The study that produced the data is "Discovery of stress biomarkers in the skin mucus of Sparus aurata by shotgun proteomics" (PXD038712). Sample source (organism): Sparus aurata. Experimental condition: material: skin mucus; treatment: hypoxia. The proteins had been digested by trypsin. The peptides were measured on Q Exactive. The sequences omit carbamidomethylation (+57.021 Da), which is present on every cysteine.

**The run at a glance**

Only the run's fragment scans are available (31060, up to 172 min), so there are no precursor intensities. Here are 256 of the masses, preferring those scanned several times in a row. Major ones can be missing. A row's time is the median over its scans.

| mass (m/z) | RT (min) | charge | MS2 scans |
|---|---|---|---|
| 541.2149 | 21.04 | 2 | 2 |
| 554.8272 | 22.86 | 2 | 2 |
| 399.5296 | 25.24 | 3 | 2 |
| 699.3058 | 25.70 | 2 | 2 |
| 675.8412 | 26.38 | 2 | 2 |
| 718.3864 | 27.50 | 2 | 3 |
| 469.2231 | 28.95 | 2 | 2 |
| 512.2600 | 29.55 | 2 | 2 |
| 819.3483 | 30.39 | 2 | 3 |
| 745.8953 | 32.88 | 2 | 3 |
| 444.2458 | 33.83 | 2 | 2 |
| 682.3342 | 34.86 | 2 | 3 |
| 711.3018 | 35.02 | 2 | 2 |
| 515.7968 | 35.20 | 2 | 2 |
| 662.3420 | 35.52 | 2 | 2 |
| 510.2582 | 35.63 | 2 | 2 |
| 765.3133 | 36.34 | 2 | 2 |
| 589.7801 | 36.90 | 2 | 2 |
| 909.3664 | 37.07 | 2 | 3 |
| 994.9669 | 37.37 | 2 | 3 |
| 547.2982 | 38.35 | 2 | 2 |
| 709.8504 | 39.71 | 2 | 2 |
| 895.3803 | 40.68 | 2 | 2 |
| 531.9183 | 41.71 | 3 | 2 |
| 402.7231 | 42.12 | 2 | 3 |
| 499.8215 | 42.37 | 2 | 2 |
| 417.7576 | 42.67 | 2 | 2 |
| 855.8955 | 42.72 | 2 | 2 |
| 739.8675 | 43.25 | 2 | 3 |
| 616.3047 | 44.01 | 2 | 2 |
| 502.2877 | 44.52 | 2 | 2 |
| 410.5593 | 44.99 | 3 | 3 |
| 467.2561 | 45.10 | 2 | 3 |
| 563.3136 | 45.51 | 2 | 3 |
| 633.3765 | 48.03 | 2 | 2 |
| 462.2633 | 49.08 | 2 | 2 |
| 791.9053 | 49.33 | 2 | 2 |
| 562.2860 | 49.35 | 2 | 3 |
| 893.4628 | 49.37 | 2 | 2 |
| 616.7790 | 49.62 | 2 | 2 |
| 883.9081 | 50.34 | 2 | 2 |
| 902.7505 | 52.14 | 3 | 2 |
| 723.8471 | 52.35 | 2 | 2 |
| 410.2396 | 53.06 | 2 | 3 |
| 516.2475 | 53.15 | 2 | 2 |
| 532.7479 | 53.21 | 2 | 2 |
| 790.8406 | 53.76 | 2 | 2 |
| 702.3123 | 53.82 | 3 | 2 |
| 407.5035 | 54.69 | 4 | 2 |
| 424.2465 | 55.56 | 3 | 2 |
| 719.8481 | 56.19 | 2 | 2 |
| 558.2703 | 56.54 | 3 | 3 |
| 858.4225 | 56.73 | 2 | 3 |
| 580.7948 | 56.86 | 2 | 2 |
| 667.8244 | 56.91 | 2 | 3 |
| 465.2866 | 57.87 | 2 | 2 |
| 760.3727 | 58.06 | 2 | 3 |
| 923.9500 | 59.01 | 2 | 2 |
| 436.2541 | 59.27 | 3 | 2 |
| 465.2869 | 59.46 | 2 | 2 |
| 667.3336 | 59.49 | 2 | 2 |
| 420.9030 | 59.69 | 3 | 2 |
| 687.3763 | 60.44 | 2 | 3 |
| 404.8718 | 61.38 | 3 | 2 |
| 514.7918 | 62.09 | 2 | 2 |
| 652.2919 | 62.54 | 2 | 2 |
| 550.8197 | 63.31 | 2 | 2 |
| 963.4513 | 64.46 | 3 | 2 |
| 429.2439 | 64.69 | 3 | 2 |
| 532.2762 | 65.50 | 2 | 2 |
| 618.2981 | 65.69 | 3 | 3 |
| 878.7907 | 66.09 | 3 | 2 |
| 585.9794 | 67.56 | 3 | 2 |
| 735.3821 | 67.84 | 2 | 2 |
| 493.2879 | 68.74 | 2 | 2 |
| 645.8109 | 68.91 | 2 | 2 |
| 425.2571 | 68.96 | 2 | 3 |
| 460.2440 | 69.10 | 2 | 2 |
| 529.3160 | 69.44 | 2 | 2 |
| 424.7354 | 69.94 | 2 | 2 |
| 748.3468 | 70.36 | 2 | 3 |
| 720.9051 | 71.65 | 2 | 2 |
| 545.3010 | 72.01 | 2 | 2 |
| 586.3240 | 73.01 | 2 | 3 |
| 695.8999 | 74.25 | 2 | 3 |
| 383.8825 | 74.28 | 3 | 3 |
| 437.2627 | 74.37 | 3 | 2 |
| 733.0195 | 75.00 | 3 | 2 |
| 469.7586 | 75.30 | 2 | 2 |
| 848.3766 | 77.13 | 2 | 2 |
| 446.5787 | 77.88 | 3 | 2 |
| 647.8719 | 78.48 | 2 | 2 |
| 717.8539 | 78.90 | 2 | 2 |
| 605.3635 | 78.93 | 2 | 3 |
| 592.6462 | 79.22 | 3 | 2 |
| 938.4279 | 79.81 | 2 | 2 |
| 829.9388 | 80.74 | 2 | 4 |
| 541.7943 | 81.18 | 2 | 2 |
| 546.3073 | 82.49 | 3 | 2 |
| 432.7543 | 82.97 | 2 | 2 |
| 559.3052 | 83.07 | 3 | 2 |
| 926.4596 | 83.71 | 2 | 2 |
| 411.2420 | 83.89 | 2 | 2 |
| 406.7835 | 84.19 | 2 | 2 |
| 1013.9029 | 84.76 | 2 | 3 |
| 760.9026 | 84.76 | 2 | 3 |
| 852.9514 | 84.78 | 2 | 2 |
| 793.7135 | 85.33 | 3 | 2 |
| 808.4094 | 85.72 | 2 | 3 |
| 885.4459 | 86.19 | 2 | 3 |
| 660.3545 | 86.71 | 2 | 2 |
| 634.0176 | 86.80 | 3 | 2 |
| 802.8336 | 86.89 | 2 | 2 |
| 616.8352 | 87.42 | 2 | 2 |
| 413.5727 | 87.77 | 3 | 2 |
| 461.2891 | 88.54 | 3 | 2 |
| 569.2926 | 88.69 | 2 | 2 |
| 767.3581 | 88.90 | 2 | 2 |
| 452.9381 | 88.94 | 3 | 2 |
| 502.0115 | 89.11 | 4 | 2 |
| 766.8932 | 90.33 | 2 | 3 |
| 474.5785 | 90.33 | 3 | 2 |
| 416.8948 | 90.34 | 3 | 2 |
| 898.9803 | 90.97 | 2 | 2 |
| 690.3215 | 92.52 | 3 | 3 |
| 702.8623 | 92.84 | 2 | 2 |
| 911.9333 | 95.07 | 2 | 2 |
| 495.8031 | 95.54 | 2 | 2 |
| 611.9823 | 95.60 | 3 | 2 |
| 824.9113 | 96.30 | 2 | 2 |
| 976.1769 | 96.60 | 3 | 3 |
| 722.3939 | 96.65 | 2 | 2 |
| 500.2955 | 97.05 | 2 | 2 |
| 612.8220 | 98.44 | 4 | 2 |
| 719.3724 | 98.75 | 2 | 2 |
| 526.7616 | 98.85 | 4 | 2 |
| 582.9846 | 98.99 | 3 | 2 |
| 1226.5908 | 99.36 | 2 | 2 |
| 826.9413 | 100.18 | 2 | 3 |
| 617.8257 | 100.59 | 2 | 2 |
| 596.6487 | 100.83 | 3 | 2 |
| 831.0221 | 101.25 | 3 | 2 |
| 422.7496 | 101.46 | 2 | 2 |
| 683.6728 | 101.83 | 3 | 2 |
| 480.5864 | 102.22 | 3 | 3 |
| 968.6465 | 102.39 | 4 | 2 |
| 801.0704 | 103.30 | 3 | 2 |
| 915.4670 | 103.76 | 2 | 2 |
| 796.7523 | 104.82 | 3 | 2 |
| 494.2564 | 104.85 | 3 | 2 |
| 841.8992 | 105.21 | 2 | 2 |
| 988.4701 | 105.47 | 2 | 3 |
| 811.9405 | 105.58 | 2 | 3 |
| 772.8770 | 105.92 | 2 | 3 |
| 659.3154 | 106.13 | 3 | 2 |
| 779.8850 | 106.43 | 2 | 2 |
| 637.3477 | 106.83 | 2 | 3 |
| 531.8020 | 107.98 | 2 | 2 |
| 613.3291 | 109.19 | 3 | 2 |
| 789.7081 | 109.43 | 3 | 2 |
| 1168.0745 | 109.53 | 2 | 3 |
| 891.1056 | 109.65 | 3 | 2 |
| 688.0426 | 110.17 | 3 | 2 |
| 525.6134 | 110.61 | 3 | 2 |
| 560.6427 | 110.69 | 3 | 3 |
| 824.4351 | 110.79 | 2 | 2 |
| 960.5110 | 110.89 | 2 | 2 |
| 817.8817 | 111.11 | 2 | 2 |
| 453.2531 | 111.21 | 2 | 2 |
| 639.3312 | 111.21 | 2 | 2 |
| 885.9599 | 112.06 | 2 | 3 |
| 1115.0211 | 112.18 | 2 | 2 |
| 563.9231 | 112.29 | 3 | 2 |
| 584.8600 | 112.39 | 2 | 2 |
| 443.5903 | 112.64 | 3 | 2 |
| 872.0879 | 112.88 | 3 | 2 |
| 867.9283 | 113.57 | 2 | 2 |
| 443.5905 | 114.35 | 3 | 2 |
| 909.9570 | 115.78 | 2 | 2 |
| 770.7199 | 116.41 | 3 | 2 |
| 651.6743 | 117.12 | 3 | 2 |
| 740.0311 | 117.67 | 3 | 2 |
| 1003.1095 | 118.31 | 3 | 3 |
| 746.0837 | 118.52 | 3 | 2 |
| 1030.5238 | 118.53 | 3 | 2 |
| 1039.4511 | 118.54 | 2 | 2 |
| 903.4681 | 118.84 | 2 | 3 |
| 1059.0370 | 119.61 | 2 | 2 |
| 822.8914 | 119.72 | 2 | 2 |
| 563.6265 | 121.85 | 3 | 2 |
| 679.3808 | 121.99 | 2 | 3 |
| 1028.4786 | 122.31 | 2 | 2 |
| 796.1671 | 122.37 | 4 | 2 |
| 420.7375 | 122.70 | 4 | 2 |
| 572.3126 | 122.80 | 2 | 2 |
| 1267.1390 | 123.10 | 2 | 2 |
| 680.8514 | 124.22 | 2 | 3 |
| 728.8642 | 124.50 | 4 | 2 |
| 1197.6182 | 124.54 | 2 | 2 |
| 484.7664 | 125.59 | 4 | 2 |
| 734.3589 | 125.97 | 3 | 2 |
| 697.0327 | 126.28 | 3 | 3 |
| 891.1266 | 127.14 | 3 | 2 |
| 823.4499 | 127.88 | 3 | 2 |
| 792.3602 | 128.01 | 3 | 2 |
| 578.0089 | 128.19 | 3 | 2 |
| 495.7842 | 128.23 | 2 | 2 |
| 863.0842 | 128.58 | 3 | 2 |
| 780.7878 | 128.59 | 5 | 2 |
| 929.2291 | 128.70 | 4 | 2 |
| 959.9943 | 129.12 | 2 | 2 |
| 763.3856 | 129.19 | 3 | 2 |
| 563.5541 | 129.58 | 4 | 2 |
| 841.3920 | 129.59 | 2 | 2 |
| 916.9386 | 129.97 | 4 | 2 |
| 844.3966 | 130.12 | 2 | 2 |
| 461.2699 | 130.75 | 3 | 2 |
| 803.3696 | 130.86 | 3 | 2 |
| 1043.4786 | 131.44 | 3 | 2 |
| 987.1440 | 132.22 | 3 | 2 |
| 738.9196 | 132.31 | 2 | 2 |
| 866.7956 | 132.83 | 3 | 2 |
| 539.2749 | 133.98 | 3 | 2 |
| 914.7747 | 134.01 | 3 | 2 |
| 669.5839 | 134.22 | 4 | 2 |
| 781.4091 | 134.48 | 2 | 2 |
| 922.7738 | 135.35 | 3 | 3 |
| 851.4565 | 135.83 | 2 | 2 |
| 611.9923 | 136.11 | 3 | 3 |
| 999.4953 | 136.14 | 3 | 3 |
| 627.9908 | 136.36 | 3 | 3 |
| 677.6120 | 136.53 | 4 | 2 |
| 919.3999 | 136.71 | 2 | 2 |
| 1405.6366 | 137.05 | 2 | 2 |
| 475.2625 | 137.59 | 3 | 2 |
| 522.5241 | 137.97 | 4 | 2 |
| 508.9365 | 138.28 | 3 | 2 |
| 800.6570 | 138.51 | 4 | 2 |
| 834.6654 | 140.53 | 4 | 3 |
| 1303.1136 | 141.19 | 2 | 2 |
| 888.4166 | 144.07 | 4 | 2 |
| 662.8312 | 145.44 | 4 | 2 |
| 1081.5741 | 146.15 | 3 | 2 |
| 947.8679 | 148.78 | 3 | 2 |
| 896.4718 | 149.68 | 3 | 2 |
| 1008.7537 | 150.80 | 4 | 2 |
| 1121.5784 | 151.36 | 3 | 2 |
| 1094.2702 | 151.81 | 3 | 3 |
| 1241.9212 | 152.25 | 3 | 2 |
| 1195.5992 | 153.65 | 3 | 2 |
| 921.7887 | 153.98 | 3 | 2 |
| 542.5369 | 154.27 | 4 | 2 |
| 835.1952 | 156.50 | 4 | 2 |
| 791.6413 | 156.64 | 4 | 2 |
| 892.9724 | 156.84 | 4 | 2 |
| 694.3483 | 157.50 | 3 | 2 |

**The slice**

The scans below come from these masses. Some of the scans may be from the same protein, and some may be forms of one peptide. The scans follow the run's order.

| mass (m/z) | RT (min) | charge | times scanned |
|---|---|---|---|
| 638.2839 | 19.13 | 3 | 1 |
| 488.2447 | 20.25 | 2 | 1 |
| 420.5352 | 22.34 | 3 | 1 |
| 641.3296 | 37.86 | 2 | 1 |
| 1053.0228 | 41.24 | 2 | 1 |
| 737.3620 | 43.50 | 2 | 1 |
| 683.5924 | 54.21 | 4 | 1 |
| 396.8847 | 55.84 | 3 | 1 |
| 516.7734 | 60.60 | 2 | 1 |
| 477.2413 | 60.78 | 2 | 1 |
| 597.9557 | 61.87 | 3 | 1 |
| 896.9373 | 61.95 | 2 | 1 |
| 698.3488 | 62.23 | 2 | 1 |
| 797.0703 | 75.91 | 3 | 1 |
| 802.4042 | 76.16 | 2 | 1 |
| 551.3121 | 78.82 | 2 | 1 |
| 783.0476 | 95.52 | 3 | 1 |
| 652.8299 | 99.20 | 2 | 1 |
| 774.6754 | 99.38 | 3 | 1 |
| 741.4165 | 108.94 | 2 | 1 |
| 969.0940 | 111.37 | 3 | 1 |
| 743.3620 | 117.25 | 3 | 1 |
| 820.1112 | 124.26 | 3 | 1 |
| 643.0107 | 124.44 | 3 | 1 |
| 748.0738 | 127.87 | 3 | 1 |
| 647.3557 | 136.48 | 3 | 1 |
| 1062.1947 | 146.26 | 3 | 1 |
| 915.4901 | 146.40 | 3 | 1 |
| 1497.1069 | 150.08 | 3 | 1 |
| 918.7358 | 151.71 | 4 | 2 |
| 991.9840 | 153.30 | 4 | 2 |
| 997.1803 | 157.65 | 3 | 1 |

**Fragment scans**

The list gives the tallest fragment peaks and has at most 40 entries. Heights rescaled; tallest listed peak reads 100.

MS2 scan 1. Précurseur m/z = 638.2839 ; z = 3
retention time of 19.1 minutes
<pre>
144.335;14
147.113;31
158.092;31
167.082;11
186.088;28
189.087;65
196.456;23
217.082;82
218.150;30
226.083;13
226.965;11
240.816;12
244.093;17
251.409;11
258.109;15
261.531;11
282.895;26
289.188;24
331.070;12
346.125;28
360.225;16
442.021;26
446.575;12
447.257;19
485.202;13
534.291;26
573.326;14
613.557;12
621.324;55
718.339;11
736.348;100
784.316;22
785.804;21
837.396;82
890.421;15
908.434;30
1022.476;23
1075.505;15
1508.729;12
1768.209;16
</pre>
Suggested sequence: SEENGTTTANATDSSSAAAK, 0.99
Labelled peaks: {"736.35": "y8", "837.40": "y9", "217.08": "b2", "189.09": "a2", "621.32": "y7", "147.11": "y1", "158.09": "int(AN-CO)", "218.15": "y2", "908.43": "y10", "346.13": "b3", "186.09": "int(AN)", "534.29": "y6", "289.19": "y3", "1022.48": "y11", "447.26": "y5", "244.09": "int(EN)", "360.23": "y4", "1075.51": "y12-H2O", "890.42": "y10-H2O", "226.08": "int(EN-H2O)", "718.34": "y8-H2O"}

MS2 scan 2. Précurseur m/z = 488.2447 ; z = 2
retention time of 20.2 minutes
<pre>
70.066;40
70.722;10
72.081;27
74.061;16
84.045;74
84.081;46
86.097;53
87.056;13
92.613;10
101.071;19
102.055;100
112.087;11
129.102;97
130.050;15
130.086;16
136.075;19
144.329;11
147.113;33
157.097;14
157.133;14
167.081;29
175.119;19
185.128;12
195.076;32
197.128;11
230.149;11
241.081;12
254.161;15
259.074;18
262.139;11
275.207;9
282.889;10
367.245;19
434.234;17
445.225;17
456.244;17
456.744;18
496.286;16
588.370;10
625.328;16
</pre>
Suggested sequence: (pyro)-QM(ox)EAEIKK, 0.99
Labelled peaks: {"102.06": "imm(E)", "129.10": "y1-H2O", "84.05": "a1", "86.10": "imm(L/I)", "84.08": "imm(K-NH3)", "147.11": "y1", "195.08": "b2-CH4SO", "101.07": "imm(Q)", "259.07": "b2", "456.74": "precursor-CH4SO^2 13C", "456.24": "precursor-CH4SO^2", "130.09": "y1-NH3", "588.37": "y5", "275.21": "y2"}

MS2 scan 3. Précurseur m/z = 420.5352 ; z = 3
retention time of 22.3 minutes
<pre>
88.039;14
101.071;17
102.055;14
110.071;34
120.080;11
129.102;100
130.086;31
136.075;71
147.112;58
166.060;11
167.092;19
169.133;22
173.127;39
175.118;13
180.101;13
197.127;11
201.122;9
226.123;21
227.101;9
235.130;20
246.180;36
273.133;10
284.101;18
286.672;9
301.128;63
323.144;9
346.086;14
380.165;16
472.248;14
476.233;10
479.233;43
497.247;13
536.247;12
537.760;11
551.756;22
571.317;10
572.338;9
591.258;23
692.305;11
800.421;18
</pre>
Suggested sequence: YHPVATDDDVK, 0.99
Labelled peaks: {"129.10": "y1-H2O", "136.08": "imm(Y)", "301.13": "b2", "147.11": "y1", "479.23": "b4-H2O", "246.18": "y2", "110.07": "imm(H)", "130.09": "y1-NH3", "591.26": "y5", "169.13": "int(PV-CO)", "380.17": "b3-H2O", "346.09": "int(DDD)", "88.04": "imm(D)", "497.25": "b4", "692.31": "y6", "197.13": "int(PV)", "476.23": "y4", "273.13": "a2"}

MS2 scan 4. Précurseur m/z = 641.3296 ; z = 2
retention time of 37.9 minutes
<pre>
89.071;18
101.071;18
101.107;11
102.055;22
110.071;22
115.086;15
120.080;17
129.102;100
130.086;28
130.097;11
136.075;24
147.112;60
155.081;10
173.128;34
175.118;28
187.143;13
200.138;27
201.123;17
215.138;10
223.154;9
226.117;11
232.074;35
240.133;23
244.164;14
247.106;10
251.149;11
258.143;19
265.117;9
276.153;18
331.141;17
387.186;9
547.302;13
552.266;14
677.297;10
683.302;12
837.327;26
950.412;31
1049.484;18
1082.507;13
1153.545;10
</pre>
Suggested sequence: KATANIMFEEK, 0.99
Labelled peaks: {"129.10": "y1-H2O", "147.11": "y1", "130.09": "y1-NH3", "200.14": "b2", "102.06": "imm(E)", "258.14": "y2-H2O", "276.15": "y2", "120.08": "imm(F)", "552.27": "y4", "1082.51": "y9", "683.30": "y5", "101.11": "a1", "1153.55": "y10", "387.19": "y3-H2O"}

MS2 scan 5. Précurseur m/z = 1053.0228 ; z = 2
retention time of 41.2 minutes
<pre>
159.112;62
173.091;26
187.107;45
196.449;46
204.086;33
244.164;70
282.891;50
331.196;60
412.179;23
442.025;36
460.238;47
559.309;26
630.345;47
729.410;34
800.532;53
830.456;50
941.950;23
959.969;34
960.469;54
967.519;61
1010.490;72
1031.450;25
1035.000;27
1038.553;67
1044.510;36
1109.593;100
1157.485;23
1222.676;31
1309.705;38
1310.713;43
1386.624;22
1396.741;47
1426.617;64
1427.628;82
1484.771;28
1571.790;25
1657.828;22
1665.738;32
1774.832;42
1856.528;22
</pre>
Suggested sequence: SVSSSSSSSSLAAHTVAVESPK, 0.99
Labelled peaks: {"1109.59": "y11", "244.16": "y2", "1038.55": "y10", "159.11": "a2", "967.52": "y9", "331.20": "y3", "960.47": "y20^2 13C", "830.46": "y8", "460.24": "y4", "1396.74": "y14", "630.35": "y6", "187.11": "b2", "1310.71": "y13 13C", "1774.83": "b19", "1309.71": "y13", "1044.51": "precursor-NH3^2", "729.41": "y7", "959.97": "y20^2", "1222.68": "y12", "559.31": "y5", "1657.83": "y17"}

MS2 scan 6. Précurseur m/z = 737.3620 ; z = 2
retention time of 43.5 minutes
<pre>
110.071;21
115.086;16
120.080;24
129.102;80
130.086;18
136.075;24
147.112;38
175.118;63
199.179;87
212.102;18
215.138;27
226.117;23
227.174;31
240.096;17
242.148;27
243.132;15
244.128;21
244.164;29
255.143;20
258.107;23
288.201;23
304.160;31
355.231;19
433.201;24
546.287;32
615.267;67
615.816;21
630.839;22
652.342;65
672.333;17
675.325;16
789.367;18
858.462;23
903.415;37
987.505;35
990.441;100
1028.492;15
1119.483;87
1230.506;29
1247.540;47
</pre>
Suggested sequence: LLQESNNELEER, 0.99
Labelled peaks: {"990.44": "y8", "199.18": "a2", "1119.48": "y9", "615.27": "y10-H2O^2", "175.12": "y1", "1247.54": "y10", "903.42": "y7", "546.29": "y4", "304.16": "y2", "227.17": "b2", "1230.51": "y10-NH3", "215.14": "int(EL-CO)", "242.15": "int(LQ)", "433.20": "y3", "258.11": "int(QE)", "355.23": "b3", "789.37": "y6", "240.10": "int(QE-H2O)", "675.33": "y5", "243.13": "int(EL)"}

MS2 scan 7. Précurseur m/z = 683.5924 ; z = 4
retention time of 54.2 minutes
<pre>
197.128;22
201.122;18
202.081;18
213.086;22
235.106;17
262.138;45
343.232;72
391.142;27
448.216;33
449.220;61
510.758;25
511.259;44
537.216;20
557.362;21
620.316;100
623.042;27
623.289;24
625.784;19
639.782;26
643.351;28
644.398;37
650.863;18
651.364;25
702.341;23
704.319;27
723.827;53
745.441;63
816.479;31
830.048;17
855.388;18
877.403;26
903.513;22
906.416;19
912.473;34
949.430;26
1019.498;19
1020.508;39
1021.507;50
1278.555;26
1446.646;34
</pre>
Suggested sequence: NSNQDRPMPTHPAPPSTSATSTLPVK, 0.90
Labelled peaks: {"343.23": "y3", "745.44": "y7", "723.83": "b13^2", "644.40": "y6", "1446.65": "b13", "816.48": "y8", "643.35": "y13^2", "949.43": "b18-H2O^2", "639.78": "b11^2", "1278.56": "b11", "903.51": "y9", "557.36": "y5", "202.08": "b2", "855.39": "b16-H2O^2"}

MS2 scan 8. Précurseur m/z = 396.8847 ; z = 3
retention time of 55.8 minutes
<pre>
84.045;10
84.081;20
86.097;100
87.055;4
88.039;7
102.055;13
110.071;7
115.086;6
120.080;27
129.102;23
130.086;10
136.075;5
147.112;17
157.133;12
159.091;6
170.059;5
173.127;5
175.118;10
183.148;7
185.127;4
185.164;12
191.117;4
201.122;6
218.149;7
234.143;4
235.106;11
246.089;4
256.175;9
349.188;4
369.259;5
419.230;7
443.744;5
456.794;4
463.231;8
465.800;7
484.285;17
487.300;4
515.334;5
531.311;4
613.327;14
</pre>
Suggested sequence: RVLDELNMAK, 0.99
Labelled peaks: {"86.10": "imm(L/I)", "120.08": "b2-NH3^2", "129.10": "y1-H2O", "84.08": "imm(K-NH3)", "147.11": "y1", "484.29": "b4", "613.33": "b5", "102.06": "imm(E)", "84.05": "imm(E-H2O)", "130.09": "y1-NH3", "256.18": "b2", "463.23": "y4", "88.04": "imm(D)", "218.15": "y2", "201.12": "y2-NH3", "369.26": "b3", "246.09": "int(NM)", "87.06": "imm(N)", "349.19": "y3"}

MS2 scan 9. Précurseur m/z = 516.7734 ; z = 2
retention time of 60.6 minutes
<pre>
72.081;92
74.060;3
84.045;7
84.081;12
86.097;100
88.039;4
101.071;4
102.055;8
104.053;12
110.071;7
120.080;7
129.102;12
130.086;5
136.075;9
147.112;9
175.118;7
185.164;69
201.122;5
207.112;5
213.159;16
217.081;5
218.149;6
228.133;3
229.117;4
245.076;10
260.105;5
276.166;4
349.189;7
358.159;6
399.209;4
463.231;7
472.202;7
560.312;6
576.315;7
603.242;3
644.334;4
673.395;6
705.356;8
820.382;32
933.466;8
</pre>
Against scan 8, the neutral mass is about 156.10 Da lighter. The peaks in common include that scan's y1, y2, y3 and y4. Shifted by that mass: that scan's b3 to 213.16 (b2 here).
Suggested sequence: VLDELNMAK, 0.99
Labelled peaks: {"86.10": "imm(L/I)", "72.08": "imm(V)", "185.16": "a2", "820.38": "y7", "213.16": "b2", "129.10": "y1-H2O", "84.08": "imm(K-NH3)", "104.05": "imm(M)", "245.08": "int(DE)", "147.11": "y1", "933.47": "y8", "102.06": "imm(E)", "705.36": "y6", "349.19": "y3", "576.32": "y5", "463.23": "y4", "84.05": "imm(E-H2O)", "472.20": "int(DELN)", "218.15": "y2", "358.16": "int(LDE)", "201.12": "y2-NH3", "130.09": "y1-NH3", "217.08": "int(DE-CO)", "229.12": "int(LD)", "88.04": "imm(D)", "228.13": "int(LN)"}

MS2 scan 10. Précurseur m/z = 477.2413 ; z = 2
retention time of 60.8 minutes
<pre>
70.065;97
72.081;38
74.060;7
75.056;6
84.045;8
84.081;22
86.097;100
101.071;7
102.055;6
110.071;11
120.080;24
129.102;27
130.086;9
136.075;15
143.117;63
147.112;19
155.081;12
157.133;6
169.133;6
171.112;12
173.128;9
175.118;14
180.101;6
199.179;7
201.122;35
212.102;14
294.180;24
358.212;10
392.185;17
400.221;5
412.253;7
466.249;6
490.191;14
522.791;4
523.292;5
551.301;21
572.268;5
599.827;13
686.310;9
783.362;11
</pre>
Suggested sequence: GIPNYDFK, 0.99
Labelled peaks: {"86.10": "imm(L/I)", "70.07": "imm(P)", "143.12": "a2", "129.10": "y1-H2O", "294.18": "y2", "120.08": "imm(F)", "84.08": "imm(K-NH3)", "147.11": "y1", "392.19": "y6^2", "136.08": "imm(Y)", "212.10": "int(PN)", "490.19": "int(PNYD)", "171.11": "b2", "783.36": "y6", "686.31": "y5", "130.09": "y1-NH3", "572.27": "y4"}

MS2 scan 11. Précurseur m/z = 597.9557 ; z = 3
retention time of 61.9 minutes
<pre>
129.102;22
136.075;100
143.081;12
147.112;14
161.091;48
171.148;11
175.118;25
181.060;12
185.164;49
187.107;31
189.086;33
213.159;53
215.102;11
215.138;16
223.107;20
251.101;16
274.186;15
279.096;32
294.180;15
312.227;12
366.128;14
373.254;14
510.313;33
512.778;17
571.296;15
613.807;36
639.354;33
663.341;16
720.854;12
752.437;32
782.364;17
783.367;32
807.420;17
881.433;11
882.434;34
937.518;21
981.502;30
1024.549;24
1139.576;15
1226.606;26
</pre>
Suggested sequence: TSYDVSDSGQLEHVVR, 0.99
Labelled peaks: {"136.08": "imm(Y)", "161.09": "a2", "613.81": "y11^2", "639.35": "y5", "189.09": "b2", "510.31": "y4", "279.10": "int(YD)", "752.44": "y6", "187.11": "int(VS)", "1226.61": "y11", "175.12": "y1", "1024.55": "y9", "937.52": "y8", "223.11": "int(SY-CO)", "512.78": "y9^2", "251.10": "int(SY)", "663.34": "y12^2", "1139.58": "y10", "274.19": "y2", "366.13": "int(SYD)", "373.25": "y3", "720.85": "y13^2", "215.10": "int(DV)"}

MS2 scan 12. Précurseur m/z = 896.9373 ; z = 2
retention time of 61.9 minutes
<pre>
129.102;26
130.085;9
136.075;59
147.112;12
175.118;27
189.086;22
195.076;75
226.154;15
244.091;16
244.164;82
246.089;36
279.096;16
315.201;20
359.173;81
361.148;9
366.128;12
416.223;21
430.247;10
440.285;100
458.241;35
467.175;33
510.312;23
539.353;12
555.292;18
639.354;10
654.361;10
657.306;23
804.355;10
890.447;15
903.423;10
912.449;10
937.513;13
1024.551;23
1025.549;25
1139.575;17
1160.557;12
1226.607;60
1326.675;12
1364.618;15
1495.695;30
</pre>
Suggested sequence: TSYDVSDSGQLEHVVR via the M+1 peak, 0.99
Labelled peaks: {"1226.61": "y11", "136.08": "imm(Y)", "467.18": "b4", "175.12": "y1", "1025.55": "y9 13C", "1024.55": "y9", "510.31": "y4", "189.09": "b2", "1139.58": "y10", "937.51": "y8", "366.13": "int(SYD)", "639.35": "y5"}

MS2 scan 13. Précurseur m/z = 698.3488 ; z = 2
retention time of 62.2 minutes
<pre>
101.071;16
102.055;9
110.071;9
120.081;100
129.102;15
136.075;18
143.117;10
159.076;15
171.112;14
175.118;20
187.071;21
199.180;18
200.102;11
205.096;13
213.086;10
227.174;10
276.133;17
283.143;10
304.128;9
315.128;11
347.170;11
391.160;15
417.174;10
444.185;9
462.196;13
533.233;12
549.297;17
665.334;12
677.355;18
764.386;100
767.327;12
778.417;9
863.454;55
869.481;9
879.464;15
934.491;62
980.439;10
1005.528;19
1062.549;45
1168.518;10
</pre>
Suggested sequence: DAFGAAVSQSSVTR, 0.99
Labelled peaks: {"764.39": "y7", "120.08": "imm(F)", "934.49": "y9", "863.45": "y8", "1062.55": "y11", "187.07": "b2", "175.12": "y1", "1005.53": "y10", "677.36": "y6", "549.30": "y5", "276.13": "int(AFG)", "101.07": "imm(Q)", "159.08": "a2", "391.16": "b4", "171.11": "int(AV)", "462.20": "b5", "205.10": "int(FG)", "533.23": "b6", "200.10": "int(GAA)", "347.17": "int(AFGA)", "143.12": "int(AV-CO)", "444.19": "b5-H2O"}

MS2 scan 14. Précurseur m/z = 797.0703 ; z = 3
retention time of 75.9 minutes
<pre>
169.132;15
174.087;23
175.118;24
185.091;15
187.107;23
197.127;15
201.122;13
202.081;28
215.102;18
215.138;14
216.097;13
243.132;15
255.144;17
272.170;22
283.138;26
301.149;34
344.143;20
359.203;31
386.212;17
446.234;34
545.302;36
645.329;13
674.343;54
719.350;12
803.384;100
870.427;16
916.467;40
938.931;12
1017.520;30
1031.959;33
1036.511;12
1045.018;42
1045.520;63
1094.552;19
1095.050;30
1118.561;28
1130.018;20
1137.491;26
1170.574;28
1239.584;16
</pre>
Suggested sequence: NSVTSRPLEGETTTLEEVSSPR, 0.99
Labelled peaks: {"803.38": "y7", "1045.52": "y19^2 13C", "674.34": "y6", "1045.02": "y19^2", "916.47": "y8", "545.30": "y5", "446.23": "y4", "301.15": "b3", "359.20": "y3", "1017.52": "y9", "1095.05": "y20^2 13C", "1118.56": "y10", "1170.57": "b11", "202.08": "b2", "283.14": "b3-H2O", "175.12": "y1", "174.09": "a2", "187.11": "int(SV)", "272.17": "y2", "1094.55": "y20^2", "255.14": "y2-NH3", "185.09": "int(SP)", "243.13": "int(LE)", "197.13": "int(TL-H2O)", "215.14": "int(TL)", "645.33": "b6", "201.12": "int(VT)", "1036.51": "y19-NH3^2"}

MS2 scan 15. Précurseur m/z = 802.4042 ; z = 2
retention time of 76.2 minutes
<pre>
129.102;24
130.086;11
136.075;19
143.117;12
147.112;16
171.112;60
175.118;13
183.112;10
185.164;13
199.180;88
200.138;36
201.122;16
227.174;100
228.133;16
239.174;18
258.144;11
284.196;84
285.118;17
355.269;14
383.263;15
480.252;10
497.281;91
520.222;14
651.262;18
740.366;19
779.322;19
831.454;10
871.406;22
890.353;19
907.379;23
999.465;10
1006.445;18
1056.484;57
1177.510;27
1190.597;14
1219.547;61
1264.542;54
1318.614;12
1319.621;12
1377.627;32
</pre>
Suggested sequence: LLLSGNVQQMDEEK, 0.99
Labelled peaks: {"227.17": "b2", "199.18": "a2", "1264.54": "y11", "1377.63": "y12", "1177.51": "y10", "129.10": "y1-H2O", "907.38": "y7", "890.35": "y7-NH3", "779.32": "y6", "651.26": "y5", "1006.45": "y8", "147.11": "y1", "520.22": "y4", "258.14": "y2-H2O", "130.09": "y1-NH3"}

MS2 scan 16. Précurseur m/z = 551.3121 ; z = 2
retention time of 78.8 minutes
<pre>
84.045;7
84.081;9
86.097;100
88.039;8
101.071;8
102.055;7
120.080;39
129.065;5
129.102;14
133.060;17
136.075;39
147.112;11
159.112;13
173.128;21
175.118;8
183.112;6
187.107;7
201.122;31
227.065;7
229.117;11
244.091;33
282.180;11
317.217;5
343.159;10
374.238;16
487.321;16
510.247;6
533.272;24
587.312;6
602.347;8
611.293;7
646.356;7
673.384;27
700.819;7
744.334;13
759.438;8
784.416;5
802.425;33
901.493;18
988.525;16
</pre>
Suggested sequence: LSVEADIGGLK, 0.99
Labelled peaks: {"86.10": "imm(L/I)", "802.43": "y8", "201.12": "b2", "673.38": "y7", "173.13": "a2", "901.49": "y9", "988.53": "y10", "374.24": "y4", "487.32": "y5", "129.10": "y1-H2O", "159.11": "int(SV-CO)", "229.12": "int(VE)", "147.11": "y1", "282.18": "b3-H2O", "343.16": "int(DIGG)", "84.08": "imm(K-NH3)", "602.35": "y6", "88.04": "imm(D)", "84.05": "imm(E-H2O)", "102.06": "imm(E)", "187.11": "int(SV)", "183.11": "b2-H2O", "784.42": "y8-H2O", "317.22": "y3"}

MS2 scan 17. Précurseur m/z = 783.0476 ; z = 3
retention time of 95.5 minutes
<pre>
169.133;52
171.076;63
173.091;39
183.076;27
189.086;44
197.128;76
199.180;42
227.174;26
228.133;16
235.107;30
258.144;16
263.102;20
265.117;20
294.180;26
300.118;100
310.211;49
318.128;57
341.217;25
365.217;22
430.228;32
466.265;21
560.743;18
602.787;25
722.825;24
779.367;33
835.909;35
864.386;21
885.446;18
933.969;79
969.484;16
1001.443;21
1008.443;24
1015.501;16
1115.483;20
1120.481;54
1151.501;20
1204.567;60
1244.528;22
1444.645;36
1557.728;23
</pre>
Suggested sequence: TSEYPVILSLENHCSVDQQK, 0.99
Labelled peaks: {"300.12": "b3-H2O", "933.97": "y16^2", "197.13": "int(PV)", "171.08": "b2-H2O", "318.13": "b3", "169.13": "int(PV-CO)", "310.21": "int(PVI)", "189.09": "b2", "199.18": "int(IL-CO)", "1444.65": "y12", "835.91": "y14^2", "779.37": "y13^2", "227.17": "int(IL)", "722.83": "y12^2", "1557.73": "y13", "1244.53": "y10", "864.39": "y7", "1001.44": "y8", "1115.48": "y9", "885.45": "y15^2", "258.14": "y2-NH3", "1015.50": "y17^2"}

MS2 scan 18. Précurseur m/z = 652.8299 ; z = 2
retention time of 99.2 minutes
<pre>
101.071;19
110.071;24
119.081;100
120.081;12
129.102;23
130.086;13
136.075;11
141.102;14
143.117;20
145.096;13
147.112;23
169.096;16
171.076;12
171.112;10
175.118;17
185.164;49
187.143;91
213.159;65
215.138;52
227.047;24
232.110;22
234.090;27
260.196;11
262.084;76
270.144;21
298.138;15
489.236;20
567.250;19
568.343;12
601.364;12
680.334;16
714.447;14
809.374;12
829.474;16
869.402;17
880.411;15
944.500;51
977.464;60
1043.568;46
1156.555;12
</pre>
Suggested sequence: TCVDDLNNLLK, 0.99
Labelled peaks: {"262.08": "b2", "944.50": "y8", "1043.57": "y9", "234.09": "a2", "147.11": "y1", "129.10": "y1-H2O", "829.47": "y7", "714.45": "y6", "130.09": "y1-NH3", "601.36": "y5", "260.20": "y2"}
Probably co-isolated: LVIPAELGYGDR, 2+, precursor 651.86. Ions: y1 175.12, b2 213.16, y5 567.25, y6 680.33, y7 809.37, y8 880.41, y9 977.46

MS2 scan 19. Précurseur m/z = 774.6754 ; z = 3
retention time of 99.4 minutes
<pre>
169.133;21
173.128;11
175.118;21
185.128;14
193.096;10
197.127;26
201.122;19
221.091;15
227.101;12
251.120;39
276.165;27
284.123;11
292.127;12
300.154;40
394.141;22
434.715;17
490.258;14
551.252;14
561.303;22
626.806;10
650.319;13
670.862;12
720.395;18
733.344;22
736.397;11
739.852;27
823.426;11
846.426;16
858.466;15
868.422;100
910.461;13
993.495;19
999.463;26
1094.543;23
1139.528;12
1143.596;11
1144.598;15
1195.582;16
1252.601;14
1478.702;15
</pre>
Suggested sequence: MFDYTDAPEGPVMPGSHSVER, 0.90
Labelled peaks: {"868.42": "y8", "251.12": "a2", "739.85": "y14^2", "197.13": "int(PV)", "999.46": "y9", "394.14": "b3", "175.12": "y1", "169.13": "int(PV-CO)", "434.72": "y8^2", "1195.58": "y11", "1478.70": "y14", "1252.60": "y12", "490.26": "y4", "227.10": "int(PE)", "284.12": "int(DAP)", "626.81": "y12^2"}
Probably co-isolated: GYAYTFITDDQVR, 2+, precursor 774.87. Ions: b2 221.09, b3 292.13, y6 733.34, y7 846.43, y8 993.50, y9 1094.54

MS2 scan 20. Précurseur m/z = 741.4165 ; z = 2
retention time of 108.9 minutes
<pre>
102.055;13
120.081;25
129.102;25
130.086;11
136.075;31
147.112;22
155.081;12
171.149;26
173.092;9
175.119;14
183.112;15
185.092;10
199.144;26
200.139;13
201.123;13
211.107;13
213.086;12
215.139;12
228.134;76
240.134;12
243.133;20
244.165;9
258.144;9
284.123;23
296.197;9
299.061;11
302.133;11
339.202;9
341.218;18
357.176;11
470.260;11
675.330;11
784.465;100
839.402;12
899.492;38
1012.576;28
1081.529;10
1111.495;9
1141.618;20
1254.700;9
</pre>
Suggested sequence: LNLEIDPTIQAVR, 0.99
Labelled peaks: {"784.47": "y7", "228.13": "b2", "899.49": "y8", "1012.58": "y9", "1141.62": "y10", "243.13": "int(LE)", "341.22": "b3", "175.12": "y1", "200.14": "a2", "211.11": "b2-NH3", "102.06": "imm(E)", "215.14": "int(TI)", "213.09": "int(DP)", "470.26": "b4", "357.18": "int(NLE)", "185.09": "int(DP-CO)", "1254.70": "y11"}

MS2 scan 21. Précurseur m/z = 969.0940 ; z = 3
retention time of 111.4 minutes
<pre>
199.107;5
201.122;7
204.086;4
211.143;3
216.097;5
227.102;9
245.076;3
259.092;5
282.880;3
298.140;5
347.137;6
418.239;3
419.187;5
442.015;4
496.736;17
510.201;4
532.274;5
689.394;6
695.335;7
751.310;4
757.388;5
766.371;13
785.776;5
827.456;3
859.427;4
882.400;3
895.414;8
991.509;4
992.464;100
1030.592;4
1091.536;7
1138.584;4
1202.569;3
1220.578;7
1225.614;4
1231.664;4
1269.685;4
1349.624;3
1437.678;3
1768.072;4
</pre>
Suggested sequence: MSQYTASLQNTSDEEEVPEAYLRED, 0.99
Labelled peaks: {"992.46": "y8", "496.74": "y8^2", "766.37": "y6", "227.10": "int(PE)", "895.41": "y7", "201.12": "int(SL)", "1091.54": "y9", "1220.58": "y10", "695.34": "y5", "347.14": "b3", "298.14": "int(PEA)", "532.27": "y4", "216.10": "int(SQ)", "419.19": "y3", "199.11": "int(PE-CO)", "259.09": "int(EE)", "751.31": "b7-H2O", "510.20": "b4", "245.08": "y2-H2O", "1349.62": "y11", "882.40": "b8", "1202.57": "y10-H2O"}

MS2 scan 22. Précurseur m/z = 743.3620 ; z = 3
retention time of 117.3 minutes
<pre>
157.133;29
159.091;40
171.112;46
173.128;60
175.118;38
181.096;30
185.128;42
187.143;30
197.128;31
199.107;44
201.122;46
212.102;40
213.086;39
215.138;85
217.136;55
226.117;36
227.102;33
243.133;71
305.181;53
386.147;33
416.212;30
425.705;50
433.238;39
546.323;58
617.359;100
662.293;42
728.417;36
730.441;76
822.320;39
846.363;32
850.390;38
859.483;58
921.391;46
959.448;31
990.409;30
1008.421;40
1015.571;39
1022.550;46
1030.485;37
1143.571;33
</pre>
Suggested sequence: YPQCLCVSPTYELALQTGK, 0.99
Labelled peaks: {"617.36": "y6", "730.44": "y7", "546.32": "y5", "859.48": "y8", "305.18": "y3", "921.39": "b7", "1022.55": "y9", "662.29": "b5", "1008.42": "b8", "822.32": "b6", "433.24": "y4", "386.15": "int(PQC)", "990.41": "b8-H2O", "416.21": "y4-NH3"}

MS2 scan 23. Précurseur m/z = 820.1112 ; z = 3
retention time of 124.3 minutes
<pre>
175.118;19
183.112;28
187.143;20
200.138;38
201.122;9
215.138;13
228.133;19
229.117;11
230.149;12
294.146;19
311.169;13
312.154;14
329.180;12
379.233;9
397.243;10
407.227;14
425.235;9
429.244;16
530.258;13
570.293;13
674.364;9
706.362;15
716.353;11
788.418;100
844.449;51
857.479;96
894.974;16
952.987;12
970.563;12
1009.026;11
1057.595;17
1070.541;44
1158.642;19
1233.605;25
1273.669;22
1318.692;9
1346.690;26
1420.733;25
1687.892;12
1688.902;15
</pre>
Suggested sequence: QVTIIDTPGLFDTSLPEQTVKR, 0.99
Labelled peaks: {"857.48": "y7", "844.45": "y15^2", "200.14": "a2", "183.11": "int(VT-H2O)", "1420.73": "y12", "1273.67": "y11", "187.14": "int(TI-CO)", "228.13": "b2", "175.12": "y1", "1158.64": "y10", "1057.60": "y9", "894.97": "y16^2", "429.24": "y7^2", "1688.90": "y15 13C", "312.15": "b3-NH3", "530.26": "int(PGLFD)", "311.17": "b3-H2O", "215.14": "int(TI)", "970.56": "y8", "329.18": "b3", "1687.89": "y15", "1009.03": "y18^2", "229.12": "int(ID)", "201.12": "int(VT)", "425.24": "b4-NH3"}

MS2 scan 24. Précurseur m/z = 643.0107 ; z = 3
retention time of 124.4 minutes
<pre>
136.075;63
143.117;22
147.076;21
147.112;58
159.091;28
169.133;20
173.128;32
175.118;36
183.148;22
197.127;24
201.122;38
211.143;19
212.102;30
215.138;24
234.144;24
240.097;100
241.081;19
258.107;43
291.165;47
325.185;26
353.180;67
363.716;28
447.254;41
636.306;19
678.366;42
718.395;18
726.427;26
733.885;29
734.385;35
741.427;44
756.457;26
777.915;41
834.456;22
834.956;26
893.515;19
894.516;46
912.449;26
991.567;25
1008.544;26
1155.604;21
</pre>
Suggested sequence: unknown

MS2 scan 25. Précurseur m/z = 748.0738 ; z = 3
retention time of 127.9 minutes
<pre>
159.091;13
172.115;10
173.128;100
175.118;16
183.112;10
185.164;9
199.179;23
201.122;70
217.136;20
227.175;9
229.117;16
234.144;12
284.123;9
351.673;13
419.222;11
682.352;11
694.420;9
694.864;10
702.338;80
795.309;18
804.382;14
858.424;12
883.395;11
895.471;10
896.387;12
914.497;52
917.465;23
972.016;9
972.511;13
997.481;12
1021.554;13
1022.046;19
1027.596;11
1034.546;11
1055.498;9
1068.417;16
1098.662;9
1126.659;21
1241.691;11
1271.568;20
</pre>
Suggested sequence: SIVDPLVRVEIYGVPADNASK, 0.90
Labelled peaks: {"173.13": "a2", "702.34": "y7", "201.12": "b2", "914.50": "y17^2", "229.12": "int(VE)", "1021.55": "y19^2", "972.51": "y18^2 13C", "351.67": "y7^2", "234.14": "y2", "858.42": "y9", "419.22": "y4", "183.11": "b2-H2O", "284.12": "int(PAD)", "694.42": "int(PLVRVE)", "972.02": "y18^2"}

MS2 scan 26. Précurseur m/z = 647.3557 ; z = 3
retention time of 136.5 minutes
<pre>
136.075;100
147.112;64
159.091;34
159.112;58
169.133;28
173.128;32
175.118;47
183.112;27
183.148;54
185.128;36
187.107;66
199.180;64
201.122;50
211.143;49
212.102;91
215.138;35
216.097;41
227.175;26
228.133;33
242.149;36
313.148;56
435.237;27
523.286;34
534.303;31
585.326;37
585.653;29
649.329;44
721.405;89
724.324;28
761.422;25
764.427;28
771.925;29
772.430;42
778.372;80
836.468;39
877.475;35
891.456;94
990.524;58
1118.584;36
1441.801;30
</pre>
Suggested sequence: VSPNTPLLQVLEDVCKK, 0.99
Labelled peaks: {"891.46": "y7", "212.10": "int(PN)", "721.41": "y12^2", "778.37": "y6", "187.11": "b2", "199.18": "int(LL-CO)", "147.11": "y1", "159.11": "a2", "990.52": "y8", "313.15": "int(PNT)", "183.15": "int(PL-CO)", "211.14": "int(PL)", "649.33": "y5", "772.43": "y13^2 13C", "216.10": "int(NT)", "242.15": "int(LQ)", "1118.58": "y9", "877.48": "y15^2", "523.29": "int(PNTPL)", "228.13": "int(QV)", "534.30": "y4", "1441.80": "y12", "771.93": "y13^2", "435.24": "y3", "227.18": "int(LL)"}

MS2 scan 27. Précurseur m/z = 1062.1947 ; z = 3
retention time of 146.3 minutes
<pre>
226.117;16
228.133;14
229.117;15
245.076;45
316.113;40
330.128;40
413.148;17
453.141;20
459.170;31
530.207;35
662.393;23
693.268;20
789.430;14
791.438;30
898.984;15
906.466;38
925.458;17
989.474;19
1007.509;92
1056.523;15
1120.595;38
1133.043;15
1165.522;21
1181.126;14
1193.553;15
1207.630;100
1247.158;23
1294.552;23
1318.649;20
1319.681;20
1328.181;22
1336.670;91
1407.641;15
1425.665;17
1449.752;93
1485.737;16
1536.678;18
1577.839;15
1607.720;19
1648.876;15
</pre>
Suggested sequence: DVDEAYMNKVELEAKLESLTDEINFLR, 0.99
Labelled peaks: {"1207.63": "y10", "1449.75": "y12", "1007.51": "y8", "1336.67": "y11", "245.08": "int(DE)", "316.11": "int(DEA)", "330.13": "b3", "906.47": "y7", "1120.60": "y9", "530.21": "b5", "459.17": "b4", "791.44": "y6", "1294.55": "b11", "662.39": "y5", "1328.18": "y22^2", "1165.52": "b10", "1319.68": "y22-NH3^2", "693.27": "b6", "1607.72": "b14", "989.47": "b17^2", "1536.68": "b13", "1485.74": "y25^2", "1577.84": "y13", "1407.64": "b12", "229.12": "int(VE)", "1648.88": "y14", "1056.52": "precursor-NH3^3", "1181.13": "y20^2", "789.43": "y13^2", "228.13": "int(IN)"}

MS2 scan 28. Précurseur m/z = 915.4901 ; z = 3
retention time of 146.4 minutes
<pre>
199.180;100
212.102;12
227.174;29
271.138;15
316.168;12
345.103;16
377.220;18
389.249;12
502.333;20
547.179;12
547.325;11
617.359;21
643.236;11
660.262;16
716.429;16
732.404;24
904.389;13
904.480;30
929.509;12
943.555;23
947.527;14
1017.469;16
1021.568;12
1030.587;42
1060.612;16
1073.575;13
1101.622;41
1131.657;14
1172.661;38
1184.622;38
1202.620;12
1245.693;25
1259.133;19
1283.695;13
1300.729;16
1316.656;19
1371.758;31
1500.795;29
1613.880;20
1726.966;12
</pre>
Suggested sequence: LIDNDMALMLLEAQAASGGIVDLNKK via the M+1 peak, 0.90
Labelled peaks: {"199.18": "a2", "1030.59": "y10", "1101.62": "y11", "1172.66": "y12", "1371.76": "y14", "1500.80": "y15", "227.17": "b2", "943.56": "y9", "617.36": "y5", "502.33": "y4", "1613.88": "y16", "1259.13": "y24^2", "345.10": "int(DND)", "1300.73": "y13", "716.43": "y6", "1017.47": "b9", "1283.70": "y13-NH3", "1726.97": "y17", "389.25": "y3", "1021.57": "y20^2", "316.17": "int(MAL)", "929.51": "y18^2"}
Probably co-isolated: AAQIELLHALANIANENNLGQGIMVK, 3+, precursor 915.84. Ions: b3 271.14, y3 377.22, y5 547.33, y7 732.40, b9 947.53, b10 1060.61, y10 1073.58, y11 1202.62, b12 1245.69, y12 1316.66

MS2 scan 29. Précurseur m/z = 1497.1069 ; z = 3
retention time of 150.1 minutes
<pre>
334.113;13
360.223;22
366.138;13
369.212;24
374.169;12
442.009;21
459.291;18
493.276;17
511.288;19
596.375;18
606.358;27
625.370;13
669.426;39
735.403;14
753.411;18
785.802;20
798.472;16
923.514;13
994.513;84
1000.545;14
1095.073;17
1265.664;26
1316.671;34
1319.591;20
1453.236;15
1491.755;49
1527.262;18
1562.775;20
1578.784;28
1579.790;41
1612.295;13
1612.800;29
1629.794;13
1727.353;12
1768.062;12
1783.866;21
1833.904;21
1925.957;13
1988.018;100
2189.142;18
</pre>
Suggested sequence: no confident match

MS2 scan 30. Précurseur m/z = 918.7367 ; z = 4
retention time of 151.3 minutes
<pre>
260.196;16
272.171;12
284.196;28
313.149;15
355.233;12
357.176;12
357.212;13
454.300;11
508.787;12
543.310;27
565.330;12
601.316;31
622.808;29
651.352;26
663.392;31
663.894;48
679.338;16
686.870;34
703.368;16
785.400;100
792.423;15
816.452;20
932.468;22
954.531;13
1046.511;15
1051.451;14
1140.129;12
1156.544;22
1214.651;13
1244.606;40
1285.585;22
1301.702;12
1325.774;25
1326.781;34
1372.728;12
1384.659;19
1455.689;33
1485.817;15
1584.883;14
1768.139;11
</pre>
Suggested sequence: LMAHHLISILGDALVTKPLGDTMPTNFPSPEDLK, 0.90
Labelled peaks: {"785.40": "y7", "1244.61": "y11", "686.87": "b13^2", "601.32": "y5", "622.81": "y11^2", "284.20": "int(ILG)", "651.35": "b12^2", "932.47": "y8", "816.45": "b7", "260.20": "y2", "703.37": "b6", "1485.82": "b14", "1046.51": "y9", "313.15": "int(PTN)", "1584.88": "b15", "1214.65": "b23^2", "357.21": "y3-H2O", "1140.13": "b22-H2O^2", "357.18": "int(LGDA)", "1301.70": "b12", "565.33": "b10^2", "508.79": "b9^2", "1372.73": "b13"}

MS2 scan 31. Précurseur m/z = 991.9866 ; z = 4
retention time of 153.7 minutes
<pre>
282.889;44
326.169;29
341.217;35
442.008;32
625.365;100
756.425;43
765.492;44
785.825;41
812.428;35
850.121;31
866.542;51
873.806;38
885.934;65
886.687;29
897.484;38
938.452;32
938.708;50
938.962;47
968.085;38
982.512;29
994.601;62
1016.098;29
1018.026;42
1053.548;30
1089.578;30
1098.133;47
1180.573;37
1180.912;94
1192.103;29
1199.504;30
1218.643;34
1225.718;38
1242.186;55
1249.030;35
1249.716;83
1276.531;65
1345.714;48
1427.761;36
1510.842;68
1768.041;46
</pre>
Suggested sequence: DVPNPNQEDDDDEGETFNPLRVDVFLQTLLHLAAK, 0.60; else anything else, 0.40
Labelled peaks: {"1180.91": "y31^3 13C", "994.60": "y9", "866.54": "y8", "938.71": "y33^4 13C", "1098.13": "y19^2", "938.96": "y33^4 13C2", "765.49": "y7", "1180.57": "y31^3", "1249.03": "b22^2", "938.45": "y33^4", "1199.50": "b21^2", "1016.10": "y18-NH3^2"}

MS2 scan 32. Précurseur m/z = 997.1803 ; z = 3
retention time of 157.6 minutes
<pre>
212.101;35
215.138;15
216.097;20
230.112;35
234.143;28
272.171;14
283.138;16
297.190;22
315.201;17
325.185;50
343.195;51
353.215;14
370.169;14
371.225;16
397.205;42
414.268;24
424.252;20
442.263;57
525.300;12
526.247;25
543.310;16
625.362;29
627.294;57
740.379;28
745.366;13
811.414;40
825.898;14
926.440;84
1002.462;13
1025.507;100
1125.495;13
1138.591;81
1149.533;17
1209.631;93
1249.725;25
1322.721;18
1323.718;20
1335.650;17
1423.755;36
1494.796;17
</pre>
Suggested sequence: AASLVTDSSSTFLSQATLALVDAITEYSK, 0.99
Labelled peaks: {"1025.51": "y9", "1209.63": "y11", "926.44": "y8", "1138.59": "y10", "442.26": "b5", "627.29": "y5", "343.20": "b4", "325.19": "b4-H2O", "397.21": "y3", "811.41": "y7", "1423.76": "y13", "230.11": "b3", "212.10": "b3-H2O", "234.14": "y2", "740.38": "y6", "526.25": "y4", "414.27": "a5", "424.25": "b5-H2O", "216.10": "int(SQ)", "1323.72": "y12 13C", "1322.72": "y12", "1494.80": "y14", "315.20": "a4", "1149.53": "b12-H2O", "543.31": "b6", "371.23": "int(ASLV)", "215.14": "int(TL)", "1002.46": "b11-H2O", "745.37": "b8", "525.30": "b6-H2O"}

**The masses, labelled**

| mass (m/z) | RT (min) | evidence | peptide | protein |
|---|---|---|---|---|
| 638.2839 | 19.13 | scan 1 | SEENGTTTANATDSSSAAAK | DDX19B |
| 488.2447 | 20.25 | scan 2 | (pyro)-QM(ox)EAEIKK | CHMP2B |
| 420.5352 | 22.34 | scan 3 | YHPVATDDDVK | FN1 |
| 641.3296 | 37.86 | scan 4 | KATANIMFEEK | REEP5 |
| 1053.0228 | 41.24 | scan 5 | SVSSSSSSSSLAAHTVAVESPK | aspscr1 |
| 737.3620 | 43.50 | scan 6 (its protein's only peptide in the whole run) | LLQESNNELEER | KIF3A (rests on one peptide) |
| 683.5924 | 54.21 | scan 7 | NSNQDRPMPTHPAPPSTSATSTLPVK | aspscr1 |
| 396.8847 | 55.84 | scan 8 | RVLDELNMAK | Keratin, type I cytoskeletal 13-like (A0A671WD09) (or a close relative) |
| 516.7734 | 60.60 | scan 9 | VLDELNMAK | Keratin, type I cytoskeletal 13-like (A0A671WD09) (or a close relative) |
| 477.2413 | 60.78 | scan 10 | GIPNYDFK | UFD1 |
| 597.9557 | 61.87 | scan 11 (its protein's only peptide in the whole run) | TSYDVSDSGQLEHVVR | PFKP (rests on one peptide) |
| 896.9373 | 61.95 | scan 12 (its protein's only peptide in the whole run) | TSYDVSDSGQLEHVVR via the M+1 peak | PFKP (rests on one peptide) |
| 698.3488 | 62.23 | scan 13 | DAFGAAVSQSSVTR | GTPase IMAP family member 7-like (A0A671XGK6) |
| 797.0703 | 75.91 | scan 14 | NSVTSRPLEGETTTLEEVSSPR | FN1 |
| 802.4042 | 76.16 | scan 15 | LLLSGNVQQMDEEK | UQCC2 |
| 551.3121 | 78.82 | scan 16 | LSVEADIGGLK | Keratin, type I cytoskeletal 13-like (A0A671WD09) (or a close relative) |
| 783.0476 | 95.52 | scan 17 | TSEYPVILSLENHCSVDQQK | PLCD1 |
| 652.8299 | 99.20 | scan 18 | TCVDDLNNLLK | tomm34 |
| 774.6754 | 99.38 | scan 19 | MFDYTDAPEGPVMPGSHSVER | NCBP1 |
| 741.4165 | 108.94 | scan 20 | LNLEIDPTIQAVR | Cytoskeletal type II keratin 8 (A0A1S6JYS2) |
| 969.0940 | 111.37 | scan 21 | MSQYTASLQNTSDEEEVPEAYLRED | Direct IAP-binding protein with low pI (A0A671YJA3) |
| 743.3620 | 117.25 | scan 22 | YPQCLCVSPTYELALQTGK | DDX19B |
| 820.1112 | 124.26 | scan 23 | QVTIIDTPGLFDTSLPEQTVKR | GTPase IMAP family member 7-like (A0A671XGK6) |
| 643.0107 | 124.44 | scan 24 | no label | - |
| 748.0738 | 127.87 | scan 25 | SIVDPLVRVEIYGVPADNASK | PLCD1 |
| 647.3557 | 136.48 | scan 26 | VSPNTPLLQVLEDVCKK | aspscr1 |
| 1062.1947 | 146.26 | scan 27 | DVDEAYMNKVELEAKLESLTDEINFLR | Cytoskeletal type II keratin 8 (A0A1S6JYS2) |
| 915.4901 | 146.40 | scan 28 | LIDNDMALMLLEAQAASGGIVDLNKK via the M+1 peak | Envoplakin-like (A0A671U1Y1) |
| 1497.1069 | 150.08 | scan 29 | no label | - |
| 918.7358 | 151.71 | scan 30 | LMAHHLISILGDALVTKPLGDTMPTNFPSPEDLK | PLCD1 |
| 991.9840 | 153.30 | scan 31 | DVPNPNQEDDDDEGETFNPLRVDVFLQTLLHLAAK (uncertain) | NCBP1, if the peptide is right |
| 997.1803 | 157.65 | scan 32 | AASLVTDSSSTFLSQATLALVDAITEYSK | Direct IAP-binding protein with low pI (A0A671YJA3) |

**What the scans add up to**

- Scans 1 and 22: 2 peptides of RNA helicase (DDX19B, A0A671WUJ4). These scans cover residues 29-48 and 173-191 of its 490 residues.
- Scans 3 and 14: 2 peptides of Fibronectin (FN1, A0A671XPU4). These scans cover residues 1366-1376 and 1860-1881 of its 2413 residues.
- Scans 5, 7 and 26: 3 peptides of ASPSCR1 tether for SLC2A4, UBX domain containing (aspscr1, A0A671TLF3). These scans cover residues 22-38, 223-248 and 318-339 of its 613 residues.
- Scans 8, 9 and 16: 3 peptides of Keratin, type I cytoskeletal 13-like (LOC115575999, A0A671WD09). These scans cover residues 183-203 of its 444 residues.
- Scans 13 and 23: 2 peptides of GTPase IMAP family member 7-like (LOC115578034, A0A671XGK6). These scans cover residues 50-63 and 76-97 of its 317 residues.
- Scans 17, 25 and 30: 3 peptides of Phosphoinositide phospholipase C (PLCD1, A0A671XDQ2). These scans cover residues 405-458 and 710-730 of its 818 residues.
- Scans 20 and 27: 2 peptides of Cytoskeletal type II keratin 8 (A0A1S6JYS2). These scans cover residues 106-118 and 229-255 of its 540 residues.
- Scans 21 and 32: 2 peptides of Direct IAP-binding protein with low pI (LOC115566482, A0A671YJA3). These scans cover residues 79-107 and 221-245 of its 245 residues.